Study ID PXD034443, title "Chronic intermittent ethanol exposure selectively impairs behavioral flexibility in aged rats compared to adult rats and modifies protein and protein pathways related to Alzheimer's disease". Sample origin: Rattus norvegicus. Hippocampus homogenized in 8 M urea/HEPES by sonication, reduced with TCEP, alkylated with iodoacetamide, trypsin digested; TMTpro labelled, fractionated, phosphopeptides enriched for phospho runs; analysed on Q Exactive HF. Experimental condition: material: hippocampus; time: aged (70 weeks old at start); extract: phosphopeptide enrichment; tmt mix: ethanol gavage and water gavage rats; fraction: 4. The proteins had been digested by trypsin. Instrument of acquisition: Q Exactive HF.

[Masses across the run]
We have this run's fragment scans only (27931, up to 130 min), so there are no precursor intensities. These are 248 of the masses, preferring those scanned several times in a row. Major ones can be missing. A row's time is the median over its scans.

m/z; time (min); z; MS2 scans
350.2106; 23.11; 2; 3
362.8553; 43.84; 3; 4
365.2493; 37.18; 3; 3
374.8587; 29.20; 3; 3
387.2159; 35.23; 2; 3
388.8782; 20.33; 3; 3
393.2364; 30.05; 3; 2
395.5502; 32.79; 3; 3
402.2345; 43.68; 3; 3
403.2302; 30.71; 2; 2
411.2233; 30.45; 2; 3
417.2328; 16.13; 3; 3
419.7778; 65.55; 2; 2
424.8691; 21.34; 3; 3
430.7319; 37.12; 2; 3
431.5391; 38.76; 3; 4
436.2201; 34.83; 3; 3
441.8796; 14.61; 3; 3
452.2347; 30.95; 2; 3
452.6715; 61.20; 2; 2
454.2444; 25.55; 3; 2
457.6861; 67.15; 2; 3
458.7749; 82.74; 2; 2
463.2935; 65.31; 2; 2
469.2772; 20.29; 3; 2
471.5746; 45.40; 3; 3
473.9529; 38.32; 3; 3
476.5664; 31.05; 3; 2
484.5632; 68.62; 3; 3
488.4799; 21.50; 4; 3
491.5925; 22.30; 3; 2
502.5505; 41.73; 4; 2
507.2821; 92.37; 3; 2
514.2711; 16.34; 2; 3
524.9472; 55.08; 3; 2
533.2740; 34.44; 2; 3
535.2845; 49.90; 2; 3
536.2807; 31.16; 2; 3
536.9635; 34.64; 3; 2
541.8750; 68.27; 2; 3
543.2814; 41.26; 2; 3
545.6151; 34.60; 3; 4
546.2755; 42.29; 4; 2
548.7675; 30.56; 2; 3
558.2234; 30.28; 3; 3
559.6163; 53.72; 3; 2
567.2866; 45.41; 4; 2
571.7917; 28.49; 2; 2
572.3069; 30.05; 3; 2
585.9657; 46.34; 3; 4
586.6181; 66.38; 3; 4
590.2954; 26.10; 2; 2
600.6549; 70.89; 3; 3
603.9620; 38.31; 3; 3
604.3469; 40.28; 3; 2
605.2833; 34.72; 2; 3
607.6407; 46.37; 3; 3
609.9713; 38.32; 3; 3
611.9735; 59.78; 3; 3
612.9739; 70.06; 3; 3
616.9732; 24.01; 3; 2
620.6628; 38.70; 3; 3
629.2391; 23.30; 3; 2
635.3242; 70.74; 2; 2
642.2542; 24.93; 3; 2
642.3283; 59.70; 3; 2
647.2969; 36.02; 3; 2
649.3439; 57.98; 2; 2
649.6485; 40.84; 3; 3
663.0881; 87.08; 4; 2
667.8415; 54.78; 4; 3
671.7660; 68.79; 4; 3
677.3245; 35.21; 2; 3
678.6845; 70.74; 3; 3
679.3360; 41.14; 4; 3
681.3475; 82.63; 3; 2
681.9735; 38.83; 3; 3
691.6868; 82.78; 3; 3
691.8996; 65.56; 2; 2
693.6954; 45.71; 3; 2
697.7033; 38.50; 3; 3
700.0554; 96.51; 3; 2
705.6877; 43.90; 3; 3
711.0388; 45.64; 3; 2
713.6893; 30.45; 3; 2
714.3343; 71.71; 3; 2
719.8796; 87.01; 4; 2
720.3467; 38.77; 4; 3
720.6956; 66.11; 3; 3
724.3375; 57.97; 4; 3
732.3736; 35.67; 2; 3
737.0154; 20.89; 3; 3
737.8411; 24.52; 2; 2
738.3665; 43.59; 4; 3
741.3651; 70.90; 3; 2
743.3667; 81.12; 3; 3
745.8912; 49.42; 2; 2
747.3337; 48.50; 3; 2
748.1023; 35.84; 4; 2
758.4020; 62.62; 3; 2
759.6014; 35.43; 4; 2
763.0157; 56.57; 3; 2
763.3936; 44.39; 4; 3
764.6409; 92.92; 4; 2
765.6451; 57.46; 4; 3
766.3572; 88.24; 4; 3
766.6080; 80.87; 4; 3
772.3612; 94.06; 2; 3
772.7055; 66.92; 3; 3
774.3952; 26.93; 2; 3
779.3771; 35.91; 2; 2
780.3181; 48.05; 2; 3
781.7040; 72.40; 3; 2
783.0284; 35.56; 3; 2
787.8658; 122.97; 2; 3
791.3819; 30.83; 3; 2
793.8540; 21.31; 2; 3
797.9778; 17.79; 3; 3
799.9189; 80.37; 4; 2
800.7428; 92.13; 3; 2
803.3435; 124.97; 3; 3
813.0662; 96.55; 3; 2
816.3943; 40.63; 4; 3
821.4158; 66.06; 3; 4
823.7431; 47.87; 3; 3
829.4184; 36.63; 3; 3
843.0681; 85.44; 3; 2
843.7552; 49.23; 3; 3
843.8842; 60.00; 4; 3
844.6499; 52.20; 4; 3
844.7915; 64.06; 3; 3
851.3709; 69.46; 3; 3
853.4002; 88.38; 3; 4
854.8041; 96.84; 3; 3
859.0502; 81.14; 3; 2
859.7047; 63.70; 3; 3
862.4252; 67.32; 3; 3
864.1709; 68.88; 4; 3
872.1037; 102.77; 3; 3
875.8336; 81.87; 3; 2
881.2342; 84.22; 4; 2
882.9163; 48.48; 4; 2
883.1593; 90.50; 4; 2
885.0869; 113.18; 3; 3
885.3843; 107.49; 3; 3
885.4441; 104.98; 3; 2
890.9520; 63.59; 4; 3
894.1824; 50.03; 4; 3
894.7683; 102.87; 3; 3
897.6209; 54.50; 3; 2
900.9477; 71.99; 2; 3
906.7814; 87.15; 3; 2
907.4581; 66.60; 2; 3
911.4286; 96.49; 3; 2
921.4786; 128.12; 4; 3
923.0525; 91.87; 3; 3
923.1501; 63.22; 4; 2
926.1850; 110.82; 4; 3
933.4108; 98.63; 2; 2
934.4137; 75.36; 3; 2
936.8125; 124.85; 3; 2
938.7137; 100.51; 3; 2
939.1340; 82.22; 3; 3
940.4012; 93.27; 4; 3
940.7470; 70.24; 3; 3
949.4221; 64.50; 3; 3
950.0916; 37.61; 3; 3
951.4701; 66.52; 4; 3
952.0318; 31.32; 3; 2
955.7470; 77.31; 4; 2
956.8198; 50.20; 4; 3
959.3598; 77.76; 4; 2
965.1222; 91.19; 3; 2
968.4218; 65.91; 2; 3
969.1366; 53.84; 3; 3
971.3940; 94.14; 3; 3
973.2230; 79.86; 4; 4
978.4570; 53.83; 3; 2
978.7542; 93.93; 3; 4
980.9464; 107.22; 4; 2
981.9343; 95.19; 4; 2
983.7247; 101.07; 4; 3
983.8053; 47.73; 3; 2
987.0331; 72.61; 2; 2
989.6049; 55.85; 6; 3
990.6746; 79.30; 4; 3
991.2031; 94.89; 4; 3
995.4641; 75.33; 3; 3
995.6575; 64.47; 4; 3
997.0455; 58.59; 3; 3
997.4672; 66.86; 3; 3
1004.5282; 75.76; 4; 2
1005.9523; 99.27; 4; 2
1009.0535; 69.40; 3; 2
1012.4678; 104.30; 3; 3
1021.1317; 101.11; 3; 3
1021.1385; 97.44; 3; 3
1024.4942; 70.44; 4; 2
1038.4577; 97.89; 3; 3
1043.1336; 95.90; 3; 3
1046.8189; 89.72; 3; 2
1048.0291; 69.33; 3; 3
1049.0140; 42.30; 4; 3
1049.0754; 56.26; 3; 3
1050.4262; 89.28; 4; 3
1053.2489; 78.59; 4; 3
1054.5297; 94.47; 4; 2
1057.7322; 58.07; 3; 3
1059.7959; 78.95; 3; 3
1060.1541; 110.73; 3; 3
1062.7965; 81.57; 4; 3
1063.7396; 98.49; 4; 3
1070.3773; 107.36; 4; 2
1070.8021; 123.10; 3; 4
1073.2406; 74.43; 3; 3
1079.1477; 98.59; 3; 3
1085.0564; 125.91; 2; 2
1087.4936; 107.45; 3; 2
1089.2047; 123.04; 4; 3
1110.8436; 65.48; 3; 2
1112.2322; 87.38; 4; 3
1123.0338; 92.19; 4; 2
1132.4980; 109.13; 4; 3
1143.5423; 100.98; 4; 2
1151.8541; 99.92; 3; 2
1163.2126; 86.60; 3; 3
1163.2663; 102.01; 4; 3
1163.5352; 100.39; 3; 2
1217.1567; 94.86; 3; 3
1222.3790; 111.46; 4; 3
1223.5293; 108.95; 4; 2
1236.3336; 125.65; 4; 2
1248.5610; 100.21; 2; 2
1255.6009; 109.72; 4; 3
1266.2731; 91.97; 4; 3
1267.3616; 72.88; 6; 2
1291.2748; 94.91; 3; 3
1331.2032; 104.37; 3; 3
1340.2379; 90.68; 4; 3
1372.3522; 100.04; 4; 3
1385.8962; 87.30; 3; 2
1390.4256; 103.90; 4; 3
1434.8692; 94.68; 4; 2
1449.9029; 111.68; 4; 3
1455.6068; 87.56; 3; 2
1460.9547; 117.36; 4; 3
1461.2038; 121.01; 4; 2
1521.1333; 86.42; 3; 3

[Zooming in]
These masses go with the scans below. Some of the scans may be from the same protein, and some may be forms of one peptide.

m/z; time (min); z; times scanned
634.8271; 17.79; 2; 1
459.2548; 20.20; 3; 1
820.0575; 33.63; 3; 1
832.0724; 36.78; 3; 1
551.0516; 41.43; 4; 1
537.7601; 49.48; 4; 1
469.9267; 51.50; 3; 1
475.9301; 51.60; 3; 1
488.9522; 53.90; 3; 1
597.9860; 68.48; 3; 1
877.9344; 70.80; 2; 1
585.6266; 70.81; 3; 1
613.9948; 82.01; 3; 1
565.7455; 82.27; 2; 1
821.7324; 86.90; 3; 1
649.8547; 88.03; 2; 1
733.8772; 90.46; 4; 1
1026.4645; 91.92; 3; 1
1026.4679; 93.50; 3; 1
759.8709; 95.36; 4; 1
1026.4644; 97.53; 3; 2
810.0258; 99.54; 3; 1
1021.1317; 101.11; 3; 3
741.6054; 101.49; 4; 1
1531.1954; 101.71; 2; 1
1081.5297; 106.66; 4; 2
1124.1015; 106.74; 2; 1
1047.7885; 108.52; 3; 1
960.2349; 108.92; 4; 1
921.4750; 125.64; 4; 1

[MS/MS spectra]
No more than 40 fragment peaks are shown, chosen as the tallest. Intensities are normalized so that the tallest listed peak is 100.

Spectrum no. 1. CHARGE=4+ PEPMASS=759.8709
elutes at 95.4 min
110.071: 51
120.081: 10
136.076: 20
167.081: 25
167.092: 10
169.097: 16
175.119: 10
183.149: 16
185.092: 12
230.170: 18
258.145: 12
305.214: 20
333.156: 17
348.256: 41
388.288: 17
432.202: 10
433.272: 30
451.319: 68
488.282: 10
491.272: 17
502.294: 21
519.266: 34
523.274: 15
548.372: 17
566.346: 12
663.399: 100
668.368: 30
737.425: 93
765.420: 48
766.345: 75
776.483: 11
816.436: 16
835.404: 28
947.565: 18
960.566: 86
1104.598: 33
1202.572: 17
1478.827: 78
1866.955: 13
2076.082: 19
Annotation: 110.071 H immonium | 167.081 int PS-H2O | 185.092 int PS | 305.214 intact tag | 433.272 b1 | 451.319 y1 | 502.294 b2-H3PO4 | 519.266 int PGGLGH | 566.346 y2 | 663.399 y3 | 766.345 b4-H3PO4 | 776.483 y4 | 960.566 y6 | 1202.572 b8-H3PO4 | 1478.827 y12 | 2076.082 y17
Rank 1: (+304.21)-QS(+79.97)PS(+79.97)PPLEEEPGGLGHPSLPDK(+304.21) (high, 99%)
Protein: 3',5'-cyclic-AMP phosphodiesterase 4A (Pde4a, P54748)

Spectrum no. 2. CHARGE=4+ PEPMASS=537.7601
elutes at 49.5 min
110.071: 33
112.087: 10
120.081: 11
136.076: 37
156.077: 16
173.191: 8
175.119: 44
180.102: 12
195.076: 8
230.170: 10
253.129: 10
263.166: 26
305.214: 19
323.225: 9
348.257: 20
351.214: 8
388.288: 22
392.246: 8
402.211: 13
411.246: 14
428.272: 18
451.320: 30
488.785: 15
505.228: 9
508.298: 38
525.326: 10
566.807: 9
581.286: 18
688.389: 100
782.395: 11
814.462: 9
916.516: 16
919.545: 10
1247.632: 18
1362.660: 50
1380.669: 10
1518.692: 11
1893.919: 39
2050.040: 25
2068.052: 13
Annotation: 112.087 R-NH3 immonium | 120.081 F immonium | 136.076 Y immonium | 175.119 y1 | 263.166 y4++ | 305.214 intact tag | 348.257 a1 | 351.214 int PPR | 392.246 b5-H2O++ | 402.211 y6++ | 411.246 y3-NH3 | 428.272 y3 | 508.298 y4-NH3 | 525.326 y4 | 566.807 b8-H3PO4++ | 688.389 y5 | 916.516 b6 | 1247.632 b9-H3PO4 | 1362.660 b10-H3PO4 | 1518.692 y13-H3PO4
Rank 1: (+304.21)-ARPATDS(+79.97)FDDYPPRR (fairly high, 90%); else (+304.21)-ARPAT(+79.97)DSFDDYPPRR (very low, 10%)
Protein: Eukaryotic translation initiation factor 4B (Eif4b, Q5RKG9)

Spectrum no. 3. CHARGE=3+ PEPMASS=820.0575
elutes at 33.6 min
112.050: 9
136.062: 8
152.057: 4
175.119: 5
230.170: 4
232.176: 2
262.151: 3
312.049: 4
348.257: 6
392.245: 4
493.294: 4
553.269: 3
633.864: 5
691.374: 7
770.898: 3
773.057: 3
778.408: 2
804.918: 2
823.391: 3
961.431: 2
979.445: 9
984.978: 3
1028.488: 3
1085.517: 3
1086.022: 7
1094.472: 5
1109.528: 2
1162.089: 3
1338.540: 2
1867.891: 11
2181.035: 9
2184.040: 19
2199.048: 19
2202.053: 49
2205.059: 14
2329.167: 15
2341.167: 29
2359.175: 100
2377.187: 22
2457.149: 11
Annotation: 175.119 y1 | 262.151 y2 | 392.245 b1 | 493.294 b2 | 633.864 b6++ | 691.374 b7++ | 804.918 b10-H3PO4++ | 823.391 y8 | 979.445 y10-H3PO4 | 984.978 y16-H3PO4++ | 1094.472 y11-H3PO4 | 1338.540 y13-H3PO4 | 1867.891 y15-H3PO4
Rank 1: (+304.21)-STPK(+304.21)EDDSS(+79.97)ASTSQSSR (low, 45%); else (+304.21)-STPK(+304.21)EDDS(+79.97)SASTSQSSR (very low, 30%); else anything else (very low, 25%)
Protein: Eukaryotic translation initiation factor 4B (Eif4b, Q5RKG9), if the peptide is right

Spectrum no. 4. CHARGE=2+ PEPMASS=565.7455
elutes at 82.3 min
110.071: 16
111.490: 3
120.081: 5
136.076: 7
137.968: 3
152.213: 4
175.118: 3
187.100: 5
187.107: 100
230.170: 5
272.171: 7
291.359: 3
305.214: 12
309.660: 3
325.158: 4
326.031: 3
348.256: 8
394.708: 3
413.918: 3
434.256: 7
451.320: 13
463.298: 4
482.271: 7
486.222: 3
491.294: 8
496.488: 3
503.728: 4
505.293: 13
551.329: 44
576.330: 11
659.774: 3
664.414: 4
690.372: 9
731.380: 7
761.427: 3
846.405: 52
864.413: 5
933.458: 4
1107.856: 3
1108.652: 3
Annotation: 187.107 y2 | 305.214 intact tag | 463.298 a1 | 491.294 b1 | 731.380 b5-H3PO4 | 846.405 b6-H3PO4
Rank 1: (+304.21)-WGS(+79.97)GGDPA (low, 55%); else anything else (low, 45%)
Protein: 3',5'-cyclic-AMP phosphodiesterase 4A (Pde4a, P54748), if the peptide is right

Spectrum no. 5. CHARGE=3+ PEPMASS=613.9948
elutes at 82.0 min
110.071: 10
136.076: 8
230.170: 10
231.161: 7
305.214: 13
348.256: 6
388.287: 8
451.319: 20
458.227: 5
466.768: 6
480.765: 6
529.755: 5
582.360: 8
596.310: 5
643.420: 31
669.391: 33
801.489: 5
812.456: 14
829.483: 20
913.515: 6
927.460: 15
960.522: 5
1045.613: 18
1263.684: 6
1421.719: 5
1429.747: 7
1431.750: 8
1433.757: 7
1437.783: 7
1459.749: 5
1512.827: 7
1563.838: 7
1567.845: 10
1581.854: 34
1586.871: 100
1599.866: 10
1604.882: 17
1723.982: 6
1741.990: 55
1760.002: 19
Annotation: 231.161 b1++ | 305.214 intact tag | 451.319 y1 | 480.765 b6-H3PO4++ | 529.755 b6++ | 582.360 y2 | 643.420 b3-H3PO4 | 669.391 y3 | 829.483 b5-H3PO4 | 913.515 y5 | 927.460 b5 | 960.522 b6-H3PO4
Rank 1: (+304.21)-RLS(+79.97)GEMISMK(+304.21) (high, 99%)
Protein: Potassium channel subfamily K member 13 (Kcnk13, Q9ERS0)

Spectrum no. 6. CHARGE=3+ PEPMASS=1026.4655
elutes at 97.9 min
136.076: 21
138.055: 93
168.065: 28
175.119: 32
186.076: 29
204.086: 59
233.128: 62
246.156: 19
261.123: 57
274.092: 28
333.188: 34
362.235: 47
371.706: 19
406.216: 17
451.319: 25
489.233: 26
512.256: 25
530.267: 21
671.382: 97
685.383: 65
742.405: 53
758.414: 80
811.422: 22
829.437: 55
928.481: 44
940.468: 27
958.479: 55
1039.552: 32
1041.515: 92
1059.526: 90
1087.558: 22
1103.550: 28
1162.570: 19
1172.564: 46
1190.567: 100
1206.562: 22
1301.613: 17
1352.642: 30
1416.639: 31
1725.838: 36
Annotation: 136.076 Y immonium | 175.119 y1 | 233.128 int PY-CO | 246.156 y2 | 261.123 int PY | 333.188 y3 | 362.235 b1 | 489.233 int PYID | 671.382 y6 | 685.383 b4 | 742.405 b5 | 758.414 y7 | 811.422 b6-H2O | 829.437 b6 | 940.468 b7-H2O | 958.479 b7 | 1039.552 y10-CH4SO | 1041.515 b8-H2O | 1059.526 b8 | 1103.550 y10 | 1162.570 a9 | 1172.564 b9-H2O | 1190.567 b9 | 1301.613 y12-H3PO4 | 1416.639 y13-H3PO4
Rank 1: (+304.21)-GPPEGSETMPYIDES(+79.97)PTM(+15.99)SPQLSAR (fairly high, 95%)
Protein: Active breakpoint cluster region-related protein (Abr, A0A0G2JTR4)

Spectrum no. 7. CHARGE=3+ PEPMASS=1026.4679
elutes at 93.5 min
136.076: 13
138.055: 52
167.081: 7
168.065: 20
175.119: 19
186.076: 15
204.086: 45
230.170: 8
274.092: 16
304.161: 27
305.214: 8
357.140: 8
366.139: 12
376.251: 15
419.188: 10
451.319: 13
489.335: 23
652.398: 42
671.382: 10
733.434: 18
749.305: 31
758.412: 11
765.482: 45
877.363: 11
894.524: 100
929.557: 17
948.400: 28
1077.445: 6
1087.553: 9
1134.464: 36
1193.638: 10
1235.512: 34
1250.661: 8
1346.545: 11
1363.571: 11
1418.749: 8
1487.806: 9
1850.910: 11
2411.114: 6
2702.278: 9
Annotation: 136.076 Y immonium | 175.119 y1 | 305.214 intact tag | 671.382 y6 | 758.412 y7 | 1087.553 y10
Rank 1: (+304.21)-GPPEGSETM(+15.99)PYIDES(+79.97)PTMSPQLSAR (very low, 25%); else (+304.21)-GPPEGS(+79.97)ETM(+15.99)PYIDESPTMSPQLSAR (very low, 15%); else (+304.21)-GPPEGSETM(+15.99)PY(+79.97)IDESPTMSPQLSAR (very low, 15%); else anything else (low, 45%)
Protein: Active breakpoint cluster region-related protein (Abr, A0A0G2JTR4), if the peptide is right

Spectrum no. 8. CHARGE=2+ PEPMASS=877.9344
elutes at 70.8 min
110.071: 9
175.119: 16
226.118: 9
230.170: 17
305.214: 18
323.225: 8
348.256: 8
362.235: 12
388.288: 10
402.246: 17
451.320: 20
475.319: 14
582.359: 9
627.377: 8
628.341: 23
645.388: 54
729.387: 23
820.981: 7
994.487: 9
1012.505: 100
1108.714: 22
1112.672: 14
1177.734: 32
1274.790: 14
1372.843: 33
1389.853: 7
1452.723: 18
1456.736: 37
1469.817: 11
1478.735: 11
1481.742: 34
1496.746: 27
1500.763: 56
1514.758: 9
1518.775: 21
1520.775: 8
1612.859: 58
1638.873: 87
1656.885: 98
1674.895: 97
Annotation: 175.119 y1 | 305.214 intact tag | 362.235 b1 | 402.246 y4 | 475.319 b2 | 628.341 y6 | 645.388 b4-H3PO4 | 729.387 y7 | 994.487 y10-H2O | 1012.505 y10
Rank 1: (+304.21)-GLTS(+79.97)PGETPEVGAR (fairly high, 95%)
Protein: PHD finger protein 1 (Phf1, Q5XI49)

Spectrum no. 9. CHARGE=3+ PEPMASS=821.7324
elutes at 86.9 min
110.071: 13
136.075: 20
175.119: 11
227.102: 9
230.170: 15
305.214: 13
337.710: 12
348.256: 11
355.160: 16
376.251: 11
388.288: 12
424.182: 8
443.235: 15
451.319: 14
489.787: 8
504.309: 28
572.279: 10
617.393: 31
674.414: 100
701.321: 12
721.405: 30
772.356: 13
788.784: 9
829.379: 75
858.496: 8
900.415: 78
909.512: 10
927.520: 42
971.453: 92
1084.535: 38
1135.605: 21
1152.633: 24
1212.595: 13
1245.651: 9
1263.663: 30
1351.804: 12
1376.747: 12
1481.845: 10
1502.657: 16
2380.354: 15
Annotation: 175.119 y1 | 227.102 int PE | 305.214 intact tag | 348.256 a1 | 355.160 int PEQ | 376.251 b1 | 443.235 y5 | 504.309 b2 | 572.279 y6 | 617.393 b3 | 674.414 b4 | 701.321 y7 | 772.356 y8 | 829.379 y9 | 858.496 b6 | 900.415 y10 | 927.520 b7-H3PO4 | 971.453 y11 | 1084.535 y12 | 1212.595 y13
Rank 1: (+304.21)-AQLGPSS(+79.97)PEQLAAGAEEGGGPR (high, 98%)
Protein: Purine rich element binding protein B (ENSRNOG00000062895, A0A8I5ZNK4)

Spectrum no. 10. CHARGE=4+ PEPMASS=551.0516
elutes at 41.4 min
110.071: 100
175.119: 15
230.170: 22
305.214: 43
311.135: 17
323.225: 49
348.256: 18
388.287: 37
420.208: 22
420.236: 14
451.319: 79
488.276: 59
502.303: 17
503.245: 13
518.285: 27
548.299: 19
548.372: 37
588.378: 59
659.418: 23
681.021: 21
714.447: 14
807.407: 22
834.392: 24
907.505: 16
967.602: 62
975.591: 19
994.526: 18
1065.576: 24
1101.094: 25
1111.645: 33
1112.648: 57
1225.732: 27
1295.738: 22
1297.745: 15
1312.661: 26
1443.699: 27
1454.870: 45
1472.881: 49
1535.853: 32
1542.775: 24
Annotation: no ion series assigned
Rank 1: unidentified

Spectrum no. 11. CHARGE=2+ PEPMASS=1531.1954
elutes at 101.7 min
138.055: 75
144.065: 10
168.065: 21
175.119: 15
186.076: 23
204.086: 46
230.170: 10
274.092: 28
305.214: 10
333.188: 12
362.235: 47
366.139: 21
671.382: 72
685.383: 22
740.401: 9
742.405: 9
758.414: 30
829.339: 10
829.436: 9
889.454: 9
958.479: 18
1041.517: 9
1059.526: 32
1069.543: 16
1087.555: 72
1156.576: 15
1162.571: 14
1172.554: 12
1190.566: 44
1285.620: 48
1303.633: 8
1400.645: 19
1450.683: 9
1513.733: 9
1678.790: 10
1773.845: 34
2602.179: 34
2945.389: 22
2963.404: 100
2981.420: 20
Compared with scan 6, the neutral mass is about 16.00 Da lighter. Shared peaks include scan 6's b6, b7, b8, b9, y1, y3, y6 and y7. Moved by the same mass: scan 6's y10 to 1087.555.
Annotation: 175.119 y1 | 305.214 intact tag | 333.188 y3 | 362.235 b1 | 671.382 y6 | 685.383 b4 | 740.401 y7-H2O | 742.405 b5 | 758.414 y7 | 829.436 b6 | 889.454 y8 | 958.479 b7 | 1041.517 b8-H2O | 1059.526 b8 | 1069.543 y10-H2O | 1087.555 y10 | 1156.576 y11-H3PO4 | 1162.571 a9 | 1172.554 b9-H2O | 1190.566 b9 | 1285.620 y12-H3PO4 | 1400.645 y13-H3PO4 | 1450.683 b11 | 1513.733 y14-H3PO4 | 1678.790 b13 | 1773.845 y16-H3PO4 | 2602.179 y24-H3PO4
Rank 1: (+304.21)-GPPEGSETMPYIDES(+79.97)PTMSPQLSAR (high, 98%)
Protein: Active breakpoint cluster region-related protein (Abr, A0A0G2JTR4)

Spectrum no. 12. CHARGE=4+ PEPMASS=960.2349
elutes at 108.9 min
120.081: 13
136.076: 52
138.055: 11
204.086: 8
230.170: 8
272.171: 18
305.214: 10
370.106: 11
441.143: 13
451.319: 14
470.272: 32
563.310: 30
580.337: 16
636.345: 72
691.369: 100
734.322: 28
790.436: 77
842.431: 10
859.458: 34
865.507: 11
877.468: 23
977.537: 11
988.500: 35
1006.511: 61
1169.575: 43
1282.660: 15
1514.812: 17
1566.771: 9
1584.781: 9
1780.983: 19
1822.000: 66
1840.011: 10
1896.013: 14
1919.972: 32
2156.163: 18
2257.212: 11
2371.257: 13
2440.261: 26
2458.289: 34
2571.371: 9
Annotation: 120.081 F immonium | 136.076 Y immonium | 272.171 y2 | 305.214 intact tag | 470.272 y4 | 563.310 b3 | 636.345 y6-H3PO4 | 691.369 b4 | 734.322 y6 | 790.436 b5 | 859.458 b6-H2O | 877.468 b6 | 977.537 y9-H3PO4 | 988.500 b7-H2O | 1006.511 b7 | 1169.575 b8 | 1282.660 b9 | 1566.771 b12-H2O | 1584.781 b12 | 1780.983 y13-H3PO4 | 1896.013 y14-H3PO4 | 2156.163 y16-H3PO4 | 2257.212 y17-H3PO4 | 2371.257 y18-H3PO4 | 2458.289 y19-H3PO4 | 2571.371 y20-H3PO4
Rank 1: (+304.21)-SGNQVSEYISNTFLDK(+304.21)QNEVEIPS(+79.97)PTPR (high, 98%)
Protein: 3',5'-cyclic-AMP phosphodiesterase 4A (Pde4a, P54748)

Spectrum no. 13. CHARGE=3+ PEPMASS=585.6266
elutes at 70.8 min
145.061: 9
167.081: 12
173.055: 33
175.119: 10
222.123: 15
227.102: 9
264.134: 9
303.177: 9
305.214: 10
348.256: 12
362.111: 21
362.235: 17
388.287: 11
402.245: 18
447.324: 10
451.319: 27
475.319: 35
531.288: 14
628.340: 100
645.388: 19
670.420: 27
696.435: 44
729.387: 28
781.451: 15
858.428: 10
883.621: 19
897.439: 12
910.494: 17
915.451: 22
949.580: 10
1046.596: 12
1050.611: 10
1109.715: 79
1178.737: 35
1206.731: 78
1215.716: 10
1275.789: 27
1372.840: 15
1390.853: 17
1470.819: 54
Same neutral mass as scan 8, in a different charge state and at about the same time. Shared peaks include that scan's b1, b2, y1, y4, y6 and y7.
Annotation: 175.119 y1 | 303.177 y3 | 305.214 intact tag | 362.235 b1 | 402.245 y4 | 447.324 a2 | 475.319 b2 | 531.288 y5 | 628.340 y6 | 645.388 b4-H3PO4 | 729.387 y7 | 858.428 y8 | 897.439 b6 | 915.451 y9
Rank 1: (+304.21)-GLTS(+79.97)PGETPEVGAR (fairly high, 85%); else (+304.21)-GLT(+79.97)SPGETPEVGAR (very low, 10%)
Protein: PHD finger protein 1 (Phf1, Q5XI49)

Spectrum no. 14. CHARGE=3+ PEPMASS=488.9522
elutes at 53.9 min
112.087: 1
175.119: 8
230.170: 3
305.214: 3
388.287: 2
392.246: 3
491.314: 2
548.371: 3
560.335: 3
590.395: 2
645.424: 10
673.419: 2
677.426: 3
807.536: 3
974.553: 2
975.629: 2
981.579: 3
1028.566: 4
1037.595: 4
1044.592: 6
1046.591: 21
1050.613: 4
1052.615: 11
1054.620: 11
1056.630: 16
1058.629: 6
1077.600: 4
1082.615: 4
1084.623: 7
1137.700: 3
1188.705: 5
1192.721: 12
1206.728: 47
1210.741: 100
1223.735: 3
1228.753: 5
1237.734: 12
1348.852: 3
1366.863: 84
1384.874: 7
Annotation: 112.087 R-NH3 immonium | 175.119 y1 | 305.214 intact tag | 392.246 b1 | 491.314 b2 | 560.335 b3-H3PO4 | 590.395 y2-NH3 | 673.419 b4-H3PO4 | 677.426 y3-NH3 | 807.536 y4 | 975.629 y6-H3PO4
Rank 1: (+304.21)-SVS(+79.97)LSK(+304.21)R (fairly high, 90%)
Protein: TBC1 domain family member 24 (Tbc1d24, A0A0G2K5B0)

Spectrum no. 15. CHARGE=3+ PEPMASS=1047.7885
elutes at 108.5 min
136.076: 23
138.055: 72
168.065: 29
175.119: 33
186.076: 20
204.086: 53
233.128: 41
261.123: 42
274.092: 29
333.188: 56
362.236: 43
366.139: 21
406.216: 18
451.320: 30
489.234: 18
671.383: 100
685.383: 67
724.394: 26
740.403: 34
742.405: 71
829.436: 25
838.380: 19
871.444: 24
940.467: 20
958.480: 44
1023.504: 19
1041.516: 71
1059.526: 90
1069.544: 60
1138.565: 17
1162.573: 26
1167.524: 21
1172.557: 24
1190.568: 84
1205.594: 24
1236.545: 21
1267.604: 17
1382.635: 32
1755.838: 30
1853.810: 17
Against scan 11, the neutral mass is about 79.97 Da heavier. Recurring here: that scan's b5, b6, b7, b8, b9, y1, y3 and y6. Shifted by that mass: that scan's y7 to 838.380, y10 to 1167.524.
Annotation: 136.076 Y immonium | 175.119 y1 | 233.128 int PY-CO | 261.123 int PY | 333.188 y3 | 362.236 b1 | 489.234 int PYID | 671.383 y6 | 685.383 b4 | 724.394 b5-H2O | 740.403 y7-H3PO4 | 742.405 b5 | 829.436 b6 | 838.380 y7 | 871.444 y8-H3PO4 | 940.467 b7-H2O | 958.480 b7 | 1041.516 b8-H2O | 1059.526 b8 | 1069.544 y10-H3PO4 | 1162.573 a9 | 1167.524 y10 | 1172.557 b9-H2O | 1190.568 b9 | 1236.545 y11-H3PO4 | 1853.810 y16-H3PO4
Rank 1: (+304.21)-GPPEGSETMPYIDES(+79.97)PTMS(+79.97)PQLSAR (high, 99%)
Protein: Active breakpoint cluster region-related protein (Abr, A0A0G2JTR4)

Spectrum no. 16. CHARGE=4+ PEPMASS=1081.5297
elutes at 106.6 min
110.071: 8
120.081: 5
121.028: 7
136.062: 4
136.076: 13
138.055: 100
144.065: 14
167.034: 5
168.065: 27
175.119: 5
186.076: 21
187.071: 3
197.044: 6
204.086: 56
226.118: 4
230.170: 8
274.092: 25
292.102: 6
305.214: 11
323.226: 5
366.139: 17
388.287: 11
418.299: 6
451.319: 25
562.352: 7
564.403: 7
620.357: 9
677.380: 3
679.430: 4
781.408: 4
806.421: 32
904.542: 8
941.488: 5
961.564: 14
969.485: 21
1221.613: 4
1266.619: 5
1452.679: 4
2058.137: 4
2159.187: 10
Annotation: 136.076 Y immonium | 305.214 intact tag | 418.299 b1 | 451.319 y1 | 564.403 y2 | 620.357 b3 | 677.380 b4 | 679.430 y3 | 806.421 b5 | 904.542 y5 | 941.488 a6 | 961.564 y6 | 969.485 b6 | 1266.619 b9-H3PO4 | 1452.679 b11-H3PO4 | 2058.137 y13 | 2159.187 y14
Rank 1: (+304.21)-LSDGEYIS(+79.97)DGEEGEDAITGDTDK(+304.21)YLGPQDLK(+304.21) (fairly high, 90%)
Protein: Ankyrin-3 (Ank3, O70511)

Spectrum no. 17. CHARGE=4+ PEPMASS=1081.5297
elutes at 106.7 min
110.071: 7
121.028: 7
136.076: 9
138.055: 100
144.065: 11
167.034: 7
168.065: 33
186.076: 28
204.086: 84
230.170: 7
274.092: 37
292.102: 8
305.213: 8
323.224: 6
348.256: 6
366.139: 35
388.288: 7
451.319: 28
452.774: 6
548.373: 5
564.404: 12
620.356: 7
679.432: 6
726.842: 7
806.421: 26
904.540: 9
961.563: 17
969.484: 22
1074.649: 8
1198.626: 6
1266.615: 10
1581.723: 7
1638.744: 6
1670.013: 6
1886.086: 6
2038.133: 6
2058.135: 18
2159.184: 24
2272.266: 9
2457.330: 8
Same precursor as scan 16 and at about the same time. Shared peaks include that scan's b6, y1, y2, y3, y5, y6, y13 and y14.
Annotation: 136.076 Y immonium | 305.213 intact tag | 451.319 y1 | 452.774 y5++ | 564.404 y2 | 620.356 b3 | 679.432 y3 | 806.421 b5 | 904.540 y5 | 961.563 y6 | 969.484 b6 | 1074.649 y7 | 1266.615 b9-H3PO4 | 1581.723 b12-H3PO4 | 1638.744 b13-H3PO4 | 1670.013 y9 | 1886.086 y11 | 2058.135 y13 | 2159.184 y14 | 2272.266 y15
Rank 1: (+304.21)-LSDGEYIS(+79.97)DGEEGEDAITGDTDK(+304.21)YLGPQDLK(+304.21) (high, 99%)
Protein: Ankyrin-3 (Ank3, O70511)

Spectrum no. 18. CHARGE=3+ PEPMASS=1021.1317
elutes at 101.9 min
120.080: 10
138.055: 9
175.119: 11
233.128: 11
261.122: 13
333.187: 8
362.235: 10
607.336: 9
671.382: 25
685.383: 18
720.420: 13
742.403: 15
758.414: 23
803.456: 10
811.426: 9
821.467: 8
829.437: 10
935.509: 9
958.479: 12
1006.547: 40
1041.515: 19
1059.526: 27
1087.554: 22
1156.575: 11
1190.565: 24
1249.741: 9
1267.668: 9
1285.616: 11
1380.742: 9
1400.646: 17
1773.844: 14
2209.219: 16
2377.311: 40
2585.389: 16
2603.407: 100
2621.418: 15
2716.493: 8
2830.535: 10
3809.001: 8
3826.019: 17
The same neutral mass as scan 11, at another charge and at about the same time. Recurring here: that scan's b7, b8, b9, y1, y3, y6, y7 and y10.
Annotation: 175.119 y1 | 233.128 int PY-CO | 261.122 int PY | 333.187 y3 | 362.235 b1 | 671.382 y6 | 685.383 b4 | 742.403 b5 | 758.414 y7 | 811.426 b6-H2O | 829.437 b6 | 958.479 b7 | 1041.515 b8-H2O | 1059.526 b8 | 1087.554 y10 | 1156.575 y11-H3PO4 | 1190.565 b9 | 1285.616 y12-H3PO4 | 1400.646 y13-H3PO4 | 1773.844 y16-H3PO4
Rank 1: (+304.21)-GPPEGSETMPYIDES(+79.97)PTMSPQLSAR (high, 99%)
Protein: Active breakpoint cluster region-related protein (Abr, A0A0G2JTR4)

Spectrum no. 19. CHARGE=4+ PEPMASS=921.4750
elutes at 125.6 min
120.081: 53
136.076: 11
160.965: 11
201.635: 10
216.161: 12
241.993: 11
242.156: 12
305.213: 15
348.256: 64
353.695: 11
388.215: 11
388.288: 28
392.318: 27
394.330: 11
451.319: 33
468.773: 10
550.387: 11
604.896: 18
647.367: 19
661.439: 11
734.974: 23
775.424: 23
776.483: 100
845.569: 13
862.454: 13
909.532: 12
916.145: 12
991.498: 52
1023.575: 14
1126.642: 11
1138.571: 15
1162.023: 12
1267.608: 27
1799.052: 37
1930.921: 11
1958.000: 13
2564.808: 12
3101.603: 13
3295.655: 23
Annotation: 120.081 F immonium | 305.213 intact tag | 451.319 y1 | 550.387 y2 | 604.896 y5++ | 647.367 b3 | 661.439 y6++ | 734.974 y7++ | 775.424 b4 | 776.483 y4 | 862.454 b5 | 991.498 b6 | 1138.571 b7 | 1267.608 b8 | 1799.052 y10
Rank 1: (+304.21)-NIDQSEFEGFS(+79.97)FVNSEFLK(+304.21)PEVK(+304.21) (medium, 75%); else (+304.21)-NIDQSEFEGFSFVNS(+79.97)EFLK(+304.21)PEVK(+304.21) (very low, 20%)
Protein: Protein kinase C (Prkcb, A0ABK0M331)

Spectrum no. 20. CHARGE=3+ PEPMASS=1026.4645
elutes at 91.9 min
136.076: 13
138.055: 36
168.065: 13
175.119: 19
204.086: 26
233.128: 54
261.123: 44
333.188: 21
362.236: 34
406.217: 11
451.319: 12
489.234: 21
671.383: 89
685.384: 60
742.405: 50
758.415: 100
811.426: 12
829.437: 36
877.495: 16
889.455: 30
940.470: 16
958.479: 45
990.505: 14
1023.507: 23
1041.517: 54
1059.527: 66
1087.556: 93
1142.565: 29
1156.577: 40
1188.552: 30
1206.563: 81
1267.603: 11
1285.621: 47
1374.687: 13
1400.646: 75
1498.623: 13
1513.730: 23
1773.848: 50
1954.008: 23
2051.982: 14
Same precursor as scan 6, but 6 min earlier. A modification may sit on another residue here, which would move the fragments between the two sites. The peaks in common include scan 6's b5, b6, b7, b8, y1, y3, y6 and y7.
Annotation: 136.076 Y immonium | 175.119 y1 | 233.128 int PY-CO | 261.123 int PY | 333.188 y3 | 362.236 b1 | 489.234 int PYID | 671.383 y6 | 685.384 b4 | 742.405 b5 | 758.415 y7 | 811.426 b6-H2O | 829.437 b6 | 889.455 y8 | 940.470 b7-H2O | 958.479 b7 | 990.505 y9 | 1041.517 b8-H2O | 1059.527 b8 | 1087.556 y10 | 1142.565 b9-CH4SO | 1156.577 y11-H3PO4 | 1188.552 b9-H2O | 1206.563 b9 | 1400.646 y13-H3PO4 | 1498.623 y13 | 1513.730 y14-H3PO4 | 1773.848 y16-H3PO4
Rank 1: (+304.21)-GPPEGSETM(+15.99)PYIDES(+79.97)PTMSPQLSAR (high, 99%)
Protein: Active breakpoint cluster region-related protein (Abr, A0A0G2JTR4)

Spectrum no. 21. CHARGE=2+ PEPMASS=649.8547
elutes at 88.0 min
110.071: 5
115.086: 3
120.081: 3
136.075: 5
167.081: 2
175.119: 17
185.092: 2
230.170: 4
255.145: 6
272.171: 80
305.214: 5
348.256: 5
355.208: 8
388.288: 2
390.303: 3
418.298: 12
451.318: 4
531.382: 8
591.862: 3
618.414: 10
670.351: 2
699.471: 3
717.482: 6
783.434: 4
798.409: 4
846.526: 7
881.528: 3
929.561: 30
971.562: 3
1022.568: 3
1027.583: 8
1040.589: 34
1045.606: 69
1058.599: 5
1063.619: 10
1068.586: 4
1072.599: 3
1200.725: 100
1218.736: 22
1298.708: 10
Annotation: 175.119 y1 | 255.145 y2-NH3 | 272.171 y2 | 305.214 intact tag | 355.208 y3-H3PO4 | 390.303 a1 | 418.298 b1 | 531.382 b2 | 618.414 b3 | 670.351 y6-H3PO4 | 699.471 b4-H2O | 717.482 b4 | 783.434 y7-H3PO4 | 846.526 b5 | 929.561 b6-H3PO4 | 1298.708 precursor
Rank 1: (+304.21)-LLSVET(+79.97)PR (high, 98%)
Protein: Death-associated protein kinase 1 (Dapk1, A0A0G2K5V8)

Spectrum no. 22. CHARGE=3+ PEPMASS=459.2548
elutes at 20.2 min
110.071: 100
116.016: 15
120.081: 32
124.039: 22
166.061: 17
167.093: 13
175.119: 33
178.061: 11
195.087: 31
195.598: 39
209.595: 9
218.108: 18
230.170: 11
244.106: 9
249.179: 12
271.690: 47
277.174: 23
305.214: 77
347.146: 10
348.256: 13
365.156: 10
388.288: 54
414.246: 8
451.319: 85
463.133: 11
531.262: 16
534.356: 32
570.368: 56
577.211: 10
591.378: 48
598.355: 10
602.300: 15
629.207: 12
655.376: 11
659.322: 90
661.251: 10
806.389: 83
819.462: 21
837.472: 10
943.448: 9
Annotation: 110.071 H immonium | 120.081 F immonium | 175.119 y1 | 277.174 b2-NH3++ | 305.214 intact tag | 414.246 b5-H2O++ | 531.262 y5 | 570.368 b2 | 602.300 y6 | 659.322 y7 | 806.389 y8 | 943.448 y9
Rank 1: K(+304.21)HFGAGGNQR (fairly high, 90%)
Protein: Vacuolar protein sorting-associated protein 35 (Vps35, A0A8I6AI89)

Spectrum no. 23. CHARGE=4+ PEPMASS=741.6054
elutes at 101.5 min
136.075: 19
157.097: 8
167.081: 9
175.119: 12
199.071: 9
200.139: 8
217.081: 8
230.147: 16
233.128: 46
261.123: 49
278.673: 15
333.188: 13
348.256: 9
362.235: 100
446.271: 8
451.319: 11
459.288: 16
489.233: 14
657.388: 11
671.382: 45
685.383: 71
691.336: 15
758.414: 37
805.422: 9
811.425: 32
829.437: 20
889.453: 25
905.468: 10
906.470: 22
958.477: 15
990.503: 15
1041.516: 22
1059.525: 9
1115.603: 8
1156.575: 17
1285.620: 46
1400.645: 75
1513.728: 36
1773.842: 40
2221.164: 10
Compared with scan 18, the neutral mass is about 97.98 Da lighter. Recurring here: scan 18's b4, b6, b7, b8, y1, y3, y6 and y7.
Annotation: 136.075 Y immonium | 167.081 int S(-18.01)P | 175.119 y1 | 199.071 int ES(-18.01) | 217.081 int SE | 233.128 int PY-CO | 261.123 int PY | 333.188 y3 | 362.235 b1 | 446.271 y4 | 459.288 b2 | 489.233 int PYID | 657.388 a4 | 671.382 y6 | 685.383 b4 | 758.414 y7 | 811.425 b6-H2O | 829.437 b6 | 889.453 y8 | 958.477 b7 | 990.503 y9 | 1041.516 b8-H2O | 1059.525 b8 | 1156.575 y11 | 1285.620 y12 | 1400.645 y13 | 1513.728 y14 | 1773.842 y16
Rank 1: (+304.21)-GPPEGSETMPYIDES(-18.01)PTMSPQLSAR (medium, 80%); else anything else (very low, 20%)
Protein: Active breakpoint cluster region-related protein (Abr, A0A0G2JTR4), if the peptide is right

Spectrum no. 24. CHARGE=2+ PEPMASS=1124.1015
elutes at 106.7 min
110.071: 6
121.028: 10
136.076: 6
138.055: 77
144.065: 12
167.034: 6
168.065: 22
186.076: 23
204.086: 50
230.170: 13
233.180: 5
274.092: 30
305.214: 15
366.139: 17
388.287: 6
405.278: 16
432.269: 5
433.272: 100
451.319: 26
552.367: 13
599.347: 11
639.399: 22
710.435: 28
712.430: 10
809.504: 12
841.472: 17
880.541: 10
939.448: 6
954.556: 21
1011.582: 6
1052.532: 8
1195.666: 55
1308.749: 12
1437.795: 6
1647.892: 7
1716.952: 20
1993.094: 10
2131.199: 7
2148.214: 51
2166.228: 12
Annotation: 305.214 intact tag | 405.278 a1 | 433.272 b1 | 451.319 y1 | 552.367 y2 | 599.347 b3-H3PO4 | 639.399 y3 | 710.435 y4 | 712.430 b4-H3PO4 | 809.504 y5 | 841.472 b5-H3PO4 | 880.541 y6 | 939.448 b5 | 954.556 b6-H3PO4 | 1011.582 y7 | 1052.532 b6 | 1195.666 y9 | 1308.749 y10 | 1437.795 y11 | 1716.952 y14-H3PO4
Rank 1: (+304.21)-QPS(+79.97)IELPSMAVASTK(+304.21) (high, 99%)
Protein: Lymphocyte-specific protein 1 (Lsp1, A0A8I5ZYW3)

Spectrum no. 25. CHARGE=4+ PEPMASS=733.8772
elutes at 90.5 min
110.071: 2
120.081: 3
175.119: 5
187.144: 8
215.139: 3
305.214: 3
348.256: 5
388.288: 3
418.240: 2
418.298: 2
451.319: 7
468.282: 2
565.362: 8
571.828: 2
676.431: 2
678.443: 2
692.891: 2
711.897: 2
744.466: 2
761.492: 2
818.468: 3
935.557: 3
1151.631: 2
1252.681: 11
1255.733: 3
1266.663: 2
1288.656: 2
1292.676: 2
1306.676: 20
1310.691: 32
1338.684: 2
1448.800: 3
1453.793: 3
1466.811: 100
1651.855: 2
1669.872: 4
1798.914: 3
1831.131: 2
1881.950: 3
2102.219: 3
Annotation: 305.214 intact tag | 418.298 b1 | 451.319 y1 | 468.282 y5++ | 565.362 y2 | 571.828 b7++ | 678.443 y3 | 692.891 b9++ | 818.468 b4 | 1255.733 b8 | 1453.793 b10-H3PO4 | 1669.872 b12-H3PO4 | 1798.914 b13-H3PO4
Rank 1: (+304.21)-IREDLPNLES(+79.97)SEETEQINK(+304.21) (medium, 70%); else (+304.21)-IREDLPNLESS(+79.97)EETEQINK(+304.21) (very low, 25%)
Protein: Vacuolar protein sorting-associated protein 35 (Vps35, A0A8I6AI89)

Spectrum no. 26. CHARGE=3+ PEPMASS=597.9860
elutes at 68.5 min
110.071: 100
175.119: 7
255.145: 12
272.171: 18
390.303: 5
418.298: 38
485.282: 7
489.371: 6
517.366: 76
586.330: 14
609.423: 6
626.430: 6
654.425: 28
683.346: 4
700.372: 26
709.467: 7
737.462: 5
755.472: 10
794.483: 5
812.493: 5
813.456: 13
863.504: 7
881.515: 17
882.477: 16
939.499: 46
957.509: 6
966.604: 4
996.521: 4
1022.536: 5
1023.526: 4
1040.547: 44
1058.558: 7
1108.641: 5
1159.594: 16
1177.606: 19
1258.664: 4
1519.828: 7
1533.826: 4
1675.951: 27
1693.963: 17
Annotation: 110.071 H immonium | 175.119 y1 | 255.145 y2-NH3 | 272.171 y2 | 390.303 a1 | 418.298 b1 | 485.282 y4 | 489.371 a2 | 517.366 b2 | 586.330 y5 | 626.430 a3 | 654.425 b3 | 683.346 y6-NH3 | 700.372 y6 | 737.462 b4-H2O | 755.472 b4 | 794.483 b5-H2O | 812.493 b5 | 813.456 y7 | 881.515 b6-H3PO4 | 882.477 y8-H3PO4 | 939.499 y9-H3PO4 | 1040.547 y10-H3PO4 | 1108.641 b8-H3PO4 | 1177.606 y11-H3PO4
Rank 1: (+304.21)-LVHTGS(+79.97)LNTNVPR (high, 99%)
Protein: 3',5'-cyclic-AMP phosphodiesterase 4A (Pde4a, P54748)

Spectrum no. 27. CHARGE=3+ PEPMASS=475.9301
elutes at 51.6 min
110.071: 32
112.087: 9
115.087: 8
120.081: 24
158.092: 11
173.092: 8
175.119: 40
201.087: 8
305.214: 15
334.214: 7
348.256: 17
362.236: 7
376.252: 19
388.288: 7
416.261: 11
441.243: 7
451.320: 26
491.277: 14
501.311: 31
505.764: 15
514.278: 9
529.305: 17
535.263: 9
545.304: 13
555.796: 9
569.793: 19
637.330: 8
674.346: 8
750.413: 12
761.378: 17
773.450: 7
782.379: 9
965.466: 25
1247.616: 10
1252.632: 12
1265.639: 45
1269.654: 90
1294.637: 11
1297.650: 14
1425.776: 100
Annotation: 112.087 R-NH3 immonium | 120.081 F immonium | 158.092 y1-NH3 | 175.119 y1 | 305.214 intact tag | 416.261 y3 | 441.243 b5++ | 501.311 b2-NH3 | 505.764 b6++ | 545.304 y4 | 569.793 b7++ | 674.346 y5 | 761.378 y6 | 965.466 y8 | 1425.776 precursor
Rank 1: (+304.21)-RGFSEEQLR (high, 99%)
Protein: Transgelin-3 (Tagln3, P37805)

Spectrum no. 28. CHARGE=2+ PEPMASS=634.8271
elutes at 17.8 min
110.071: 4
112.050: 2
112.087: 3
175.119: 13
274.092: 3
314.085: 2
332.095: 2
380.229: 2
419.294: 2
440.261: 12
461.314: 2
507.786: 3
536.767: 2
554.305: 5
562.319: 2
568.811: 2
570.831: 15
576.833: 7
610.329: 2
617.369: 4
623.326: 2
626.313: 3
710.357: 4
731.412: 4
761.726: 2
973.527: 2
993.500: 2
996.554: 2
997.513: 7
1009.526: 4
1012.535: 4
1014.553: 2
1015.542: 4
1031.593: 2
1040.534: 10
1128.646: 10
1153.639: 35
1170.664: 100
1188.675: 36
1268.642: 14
Annotation: 112.087 R-NH3 immonium | 175.119 y1 | 440.261 y4 | 461.314 b1 | 554.305 y5 | 617.369 b3-H3PO4 | 623.326 y6-H3PO4 | 626.313 precursor-NH3++ | 710.357 y7-H3PO4 | 731.412 b4-H3PO4 | 996.554 b7-H3PO4 | 1268.642 precursor
Rank 1: (+304.21)-RSS(+79.97)NPPAR (medium, 80%); else (+304.21)-RS(+79.97)SNPPAR (very low, 10%)
Protein: Eukaryotic translation initiation factor 4B (Eif4b, Q5RKG9)

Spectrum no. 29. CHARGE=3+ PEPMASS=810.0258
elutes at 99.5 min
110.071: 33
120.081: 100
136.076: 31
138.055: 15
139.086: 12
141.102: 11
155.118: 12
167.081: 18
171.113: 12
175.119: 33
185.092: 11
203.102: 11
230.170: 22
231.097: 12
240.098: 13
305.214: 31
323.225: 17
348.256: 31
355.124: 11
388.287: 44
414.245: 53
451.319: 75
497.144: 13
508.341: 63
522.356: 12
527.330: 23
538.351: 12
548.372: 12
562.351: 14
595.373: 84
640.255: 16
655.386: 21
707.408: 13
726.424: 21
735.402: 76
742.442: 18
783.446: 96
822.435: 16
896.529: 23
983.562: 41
Annotation: 175.119 y1 | 305.214 intact tag | 414.245 y4 | 527.330 y5 | 655.386 y6 | 707.408 a3 | 726.424 y7 | 735.402 b3 | 783.446 y8 | 822.435 b4 | 896.529 y9 | 983.562 y10
Rank 1: (+42.01)-MEK(+304.21)SS(+79.97)S(+79.97)C(+57.02)ESLGAQLPAAR (fairly high, 85%); else (+42.01)-MEK(+304.21)S(+79.97)S(+79.97)SC(+57.02)ESLGAQLPAAR (very low, 5%)
Protein: Phosphatidylinositol-3,5-bisphosphate 3-phosphatase MTMR2 (Mtmr2, A6JN73)

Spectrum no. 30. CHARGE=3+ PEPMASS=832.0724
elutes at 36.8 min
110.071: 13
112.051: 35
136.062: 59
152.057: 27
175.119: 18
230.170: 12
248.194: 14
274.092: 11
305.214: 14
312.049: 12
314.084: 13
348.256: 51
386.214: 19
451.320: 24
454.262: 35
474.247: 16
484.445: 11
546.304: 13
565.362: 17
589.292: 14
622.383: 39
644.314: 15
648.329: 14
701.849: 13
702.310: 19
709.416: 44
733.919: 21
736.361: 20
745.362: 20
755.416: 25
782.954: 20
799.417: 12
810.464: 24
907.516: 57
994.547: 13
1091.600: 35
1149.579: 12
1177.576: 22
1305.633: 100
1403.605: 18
Annotation: 305.214 intact tag | 451.320 y1 | 454.262 y7++ | 474.247 b6-H3PO4++ | 546.304 y9++ | 565.362 y3 | 589.292 b8-H3PO4++ | 622.383 y4 | 701.849 b10-H3PO4++ | 702.310 b9++ | 709.416 y5 | 745.362 b11-H3PO4++ | 799.417 precursor-H3PO4+++ | 810.464 y6 | 907.516 y7 | 994.547 y8 | 1091.600 y9 | 1177.576 b8-H3PO4 | 1305.633 b9-H3PO4 | 1403.605 b9
Rank 1: (+304.21)-RSQSS(+79.97)DTEQPSPTSGGGK(+304.21) (low, 55%); else (+304.21)-RSQS(+79.97)SDTEQPSPTSGGGK(+304.21) (very low, 25%); else (+304.21)-RS(+79.97)QSSDTEQPSPTSGGGK(+304.21) (very low, 15%)
Protein: Eukaryotic translation initiation factor 4B (Eif4b, Q5RKG9)

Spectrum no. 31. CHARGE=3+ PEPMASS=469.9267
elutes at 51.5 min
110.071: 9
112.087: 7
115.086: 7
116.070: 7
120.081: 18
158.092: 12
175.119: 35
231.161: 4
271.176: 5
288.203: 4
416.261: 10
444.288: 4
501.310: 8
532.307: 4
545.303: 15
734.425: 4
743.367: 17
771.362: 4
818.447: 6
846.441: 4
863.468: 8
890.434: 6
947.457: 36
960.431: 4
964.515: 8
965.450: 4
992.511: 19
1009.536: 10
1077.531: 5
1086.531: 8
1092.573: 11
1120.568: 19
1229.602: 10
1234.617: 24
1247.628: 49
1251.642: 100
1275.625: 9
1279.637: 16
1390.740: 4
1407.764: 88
Relative to scan 27, this peptide measures about 18.01 Da lighter. Recurring here: that scan's y1, y3 and y4. Moved by the same mass: that scan's y6 to 743.367, y8 to 947.457.
Annotation: 112.087 R-NH3 immonium | 120.081 F immonium | 158.092 y1-NH3 | 175.119 y1 | 231.161 b1++ | 271.176 y2-NH3 | 288.203 y2 | 416.261 y3 | 501.310 b2-NH3 | 545.303 y4 | 734.425 b4 | 743.367 y6 | 846.441 b5-NH3 | 863.468 b5 | 890.434 y7 | 947.457 y8 | 964.515 a6 | 992.511 b6 | 1092.573 a7 | 1120.568 b7 | 1407.764 precursor
Rank 1: (+304.21)-RGFS(-18.01)EEQLR (medium, 75%); else (+304.21)-RGFSE(-18.01)EQLR (very low, 15%)
Protein: Transgelin-3 (Tagln3, P37805)

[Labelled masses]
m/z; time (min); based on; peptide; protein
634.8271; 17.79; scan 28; (+304.21)-RSS(+79.97)NPPAR (site uncertain); Eif4b
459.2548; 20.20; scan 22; K(+304.21)HFGAGGNQR; Vps35
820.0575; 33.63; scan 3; (+304.21)-STPK(+304.21)EDDSS(+79.97)ASTSQSSR (only a guess); Eif4b, if the peptide is right
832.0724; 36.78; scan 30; (+304.21)-RSQSS(+79.97)DTEQPSPTSGGGK(+304.21) (site uncertain); Eif4b
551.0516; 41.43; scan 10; unlabelled; -
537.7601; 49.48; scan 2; (+304.21)-ARPATDS(+79.97)FDDYPPRR (site uncertain); Eif4b
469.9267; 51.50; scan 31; (+304.21)-RGFS(-18.01)EEQLR (site uncertain); Tagln3
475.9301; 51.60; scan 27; (+304.21)-RGFSEEQLR; Tagln3
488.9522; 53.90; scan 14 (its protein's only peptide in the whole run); (+304.21)-SVS(+79.97)LSK(+304.21)R; Tbc1d24 (rests on one peptide)
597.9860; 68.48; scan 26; (+304.21)-LVHTGS(+79.97)LNTNVPR; Pde4a
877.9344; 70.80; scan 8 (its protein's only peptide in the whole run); (+304.21)-GLTS(+79.97)PGETPEVGAR; Phf1 (rests on one peptide)
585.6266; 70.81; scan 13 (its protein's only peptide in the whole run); (+304.21)-GLTS(+79.97)PGETPEVGAR (site uncertain); Phf1 (rests on one peptide)
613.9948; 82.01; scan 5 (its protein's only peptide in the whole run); (+304.21)-RLS(+79.97)GEMISMK(+304.21); Kcnk13 (rests on one peptide)
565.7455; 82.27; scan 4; (+304.21)-WGS(+79.97)GGDPA (uncertain); Pde4a, if the peptide is right
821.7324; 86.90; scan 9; (+304.21)-AQLGPSS(+79.97)PEQLAAGAEEGGGPR; Purine rich element binding protein B (A0A8I5ZNK4)
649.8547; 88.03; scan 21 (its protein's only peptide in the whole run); (+304.21)-LLSVET(+79.97)PR; Dapk1 (rests on one peptide)
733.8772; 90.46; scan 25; (+304.21)-IREDLPNLES(+79.97)SEETEQINK(+304.21) (site uncertain); Vps35
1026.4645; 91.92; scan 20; (+304.21)-GPPEGSETM(+15.99)PYIDES(+79.97)PTMSPQLSAR; Abr
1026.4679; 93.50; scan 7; (+304.21)-GPPEGSETM(+15.99)PYIDES(+79.97)PTMSPQLSAR (only a guess); Abr, if the peptide is right
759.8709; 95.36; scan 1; (+304.21)-QS(+79.97)PS(+79.97)PPLEEEPGGLGHPSLPDK(+304.21); Pde4a
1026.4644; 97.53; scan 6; (+304.21)-GPPEGSETMPYIDES(+79.97)PTM(+15.99)SPQLSAR; Abr
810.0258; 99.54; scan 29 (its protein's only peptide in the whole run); (+42.01)-MEK(+304.21)SS(+79.97)S(+79.97)C(+57.02)ESLGAQLPAAR (site uncertain); Mtmr2 (rests on one peptide)
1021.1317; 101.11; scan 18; (+304.21)-GPPEGSETMPYIDES(+79.97)PTMSPQLSAR; Abr
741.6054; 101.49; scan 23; (+304.21)-GPPEGSETMPYIDES(-18.01)PTMSPQLSAR (uncertain); Abr, if the peptide is right
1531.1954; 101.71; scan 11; (+304.21)-GPPEGSETMPYIDES(+79.97)PTMSPQLSAR; Abr
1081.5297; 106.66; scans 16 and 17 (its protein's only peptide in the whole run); (+304.21)-LSDGEYIS(+79.97)DGEEGEDAITGDTDK(+304.21)YLGPQDLK(+304.21); Ank3 (rests on one peptide)
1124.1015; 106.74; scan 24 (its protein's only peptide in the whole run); (+304.21)-QPS(+79.97)IELPSMAVASTK(+304.21); Lsp1 (rests on one peptide)
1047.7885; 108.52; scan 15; (+304.21)-GPPEGSETMPYIDES(+79.97)PTMS(+79.97)PQLSAR; Abr
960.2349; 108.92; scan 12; (+304.21)-SGNQVSEYISNTFLDK(+304.21)QNEVEIPS(+79.97)PTPR; Pde4a
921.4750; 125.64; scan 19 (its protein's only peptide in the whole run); (+304.21)-NIDQSEFEGFS(+79.97)FVNSEFLK(+304.21)PEVK(+304.21) (site uncertain); Prkcb (rests on one peptide)

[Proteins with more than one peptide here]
- Scans 1, 12 and 26: 3 peptides of 3',5'-cyclic-AMP phosphodiesterase 4A (Pde4a, P54748). These scans cover residues 274-301, 328-340 and 671-692 of its 844 residues. Scan 4 may belong here too.
- Scans 2, 28 and 30: 3 peptides of Eukaryotic translation initiation factor 4B (Eif4b, Q5RKG9). These scans cover residues 201-215 and 487-511 of its 611 residues. Scan 3 may belong here too.
- Scans 22 and 25: 2 peptides of Vacuolar protein sorting-associated protein 35 (Vps35, A0A8I6AI89). These scans cover residues 515-524 and 750-768 of its 796 residues.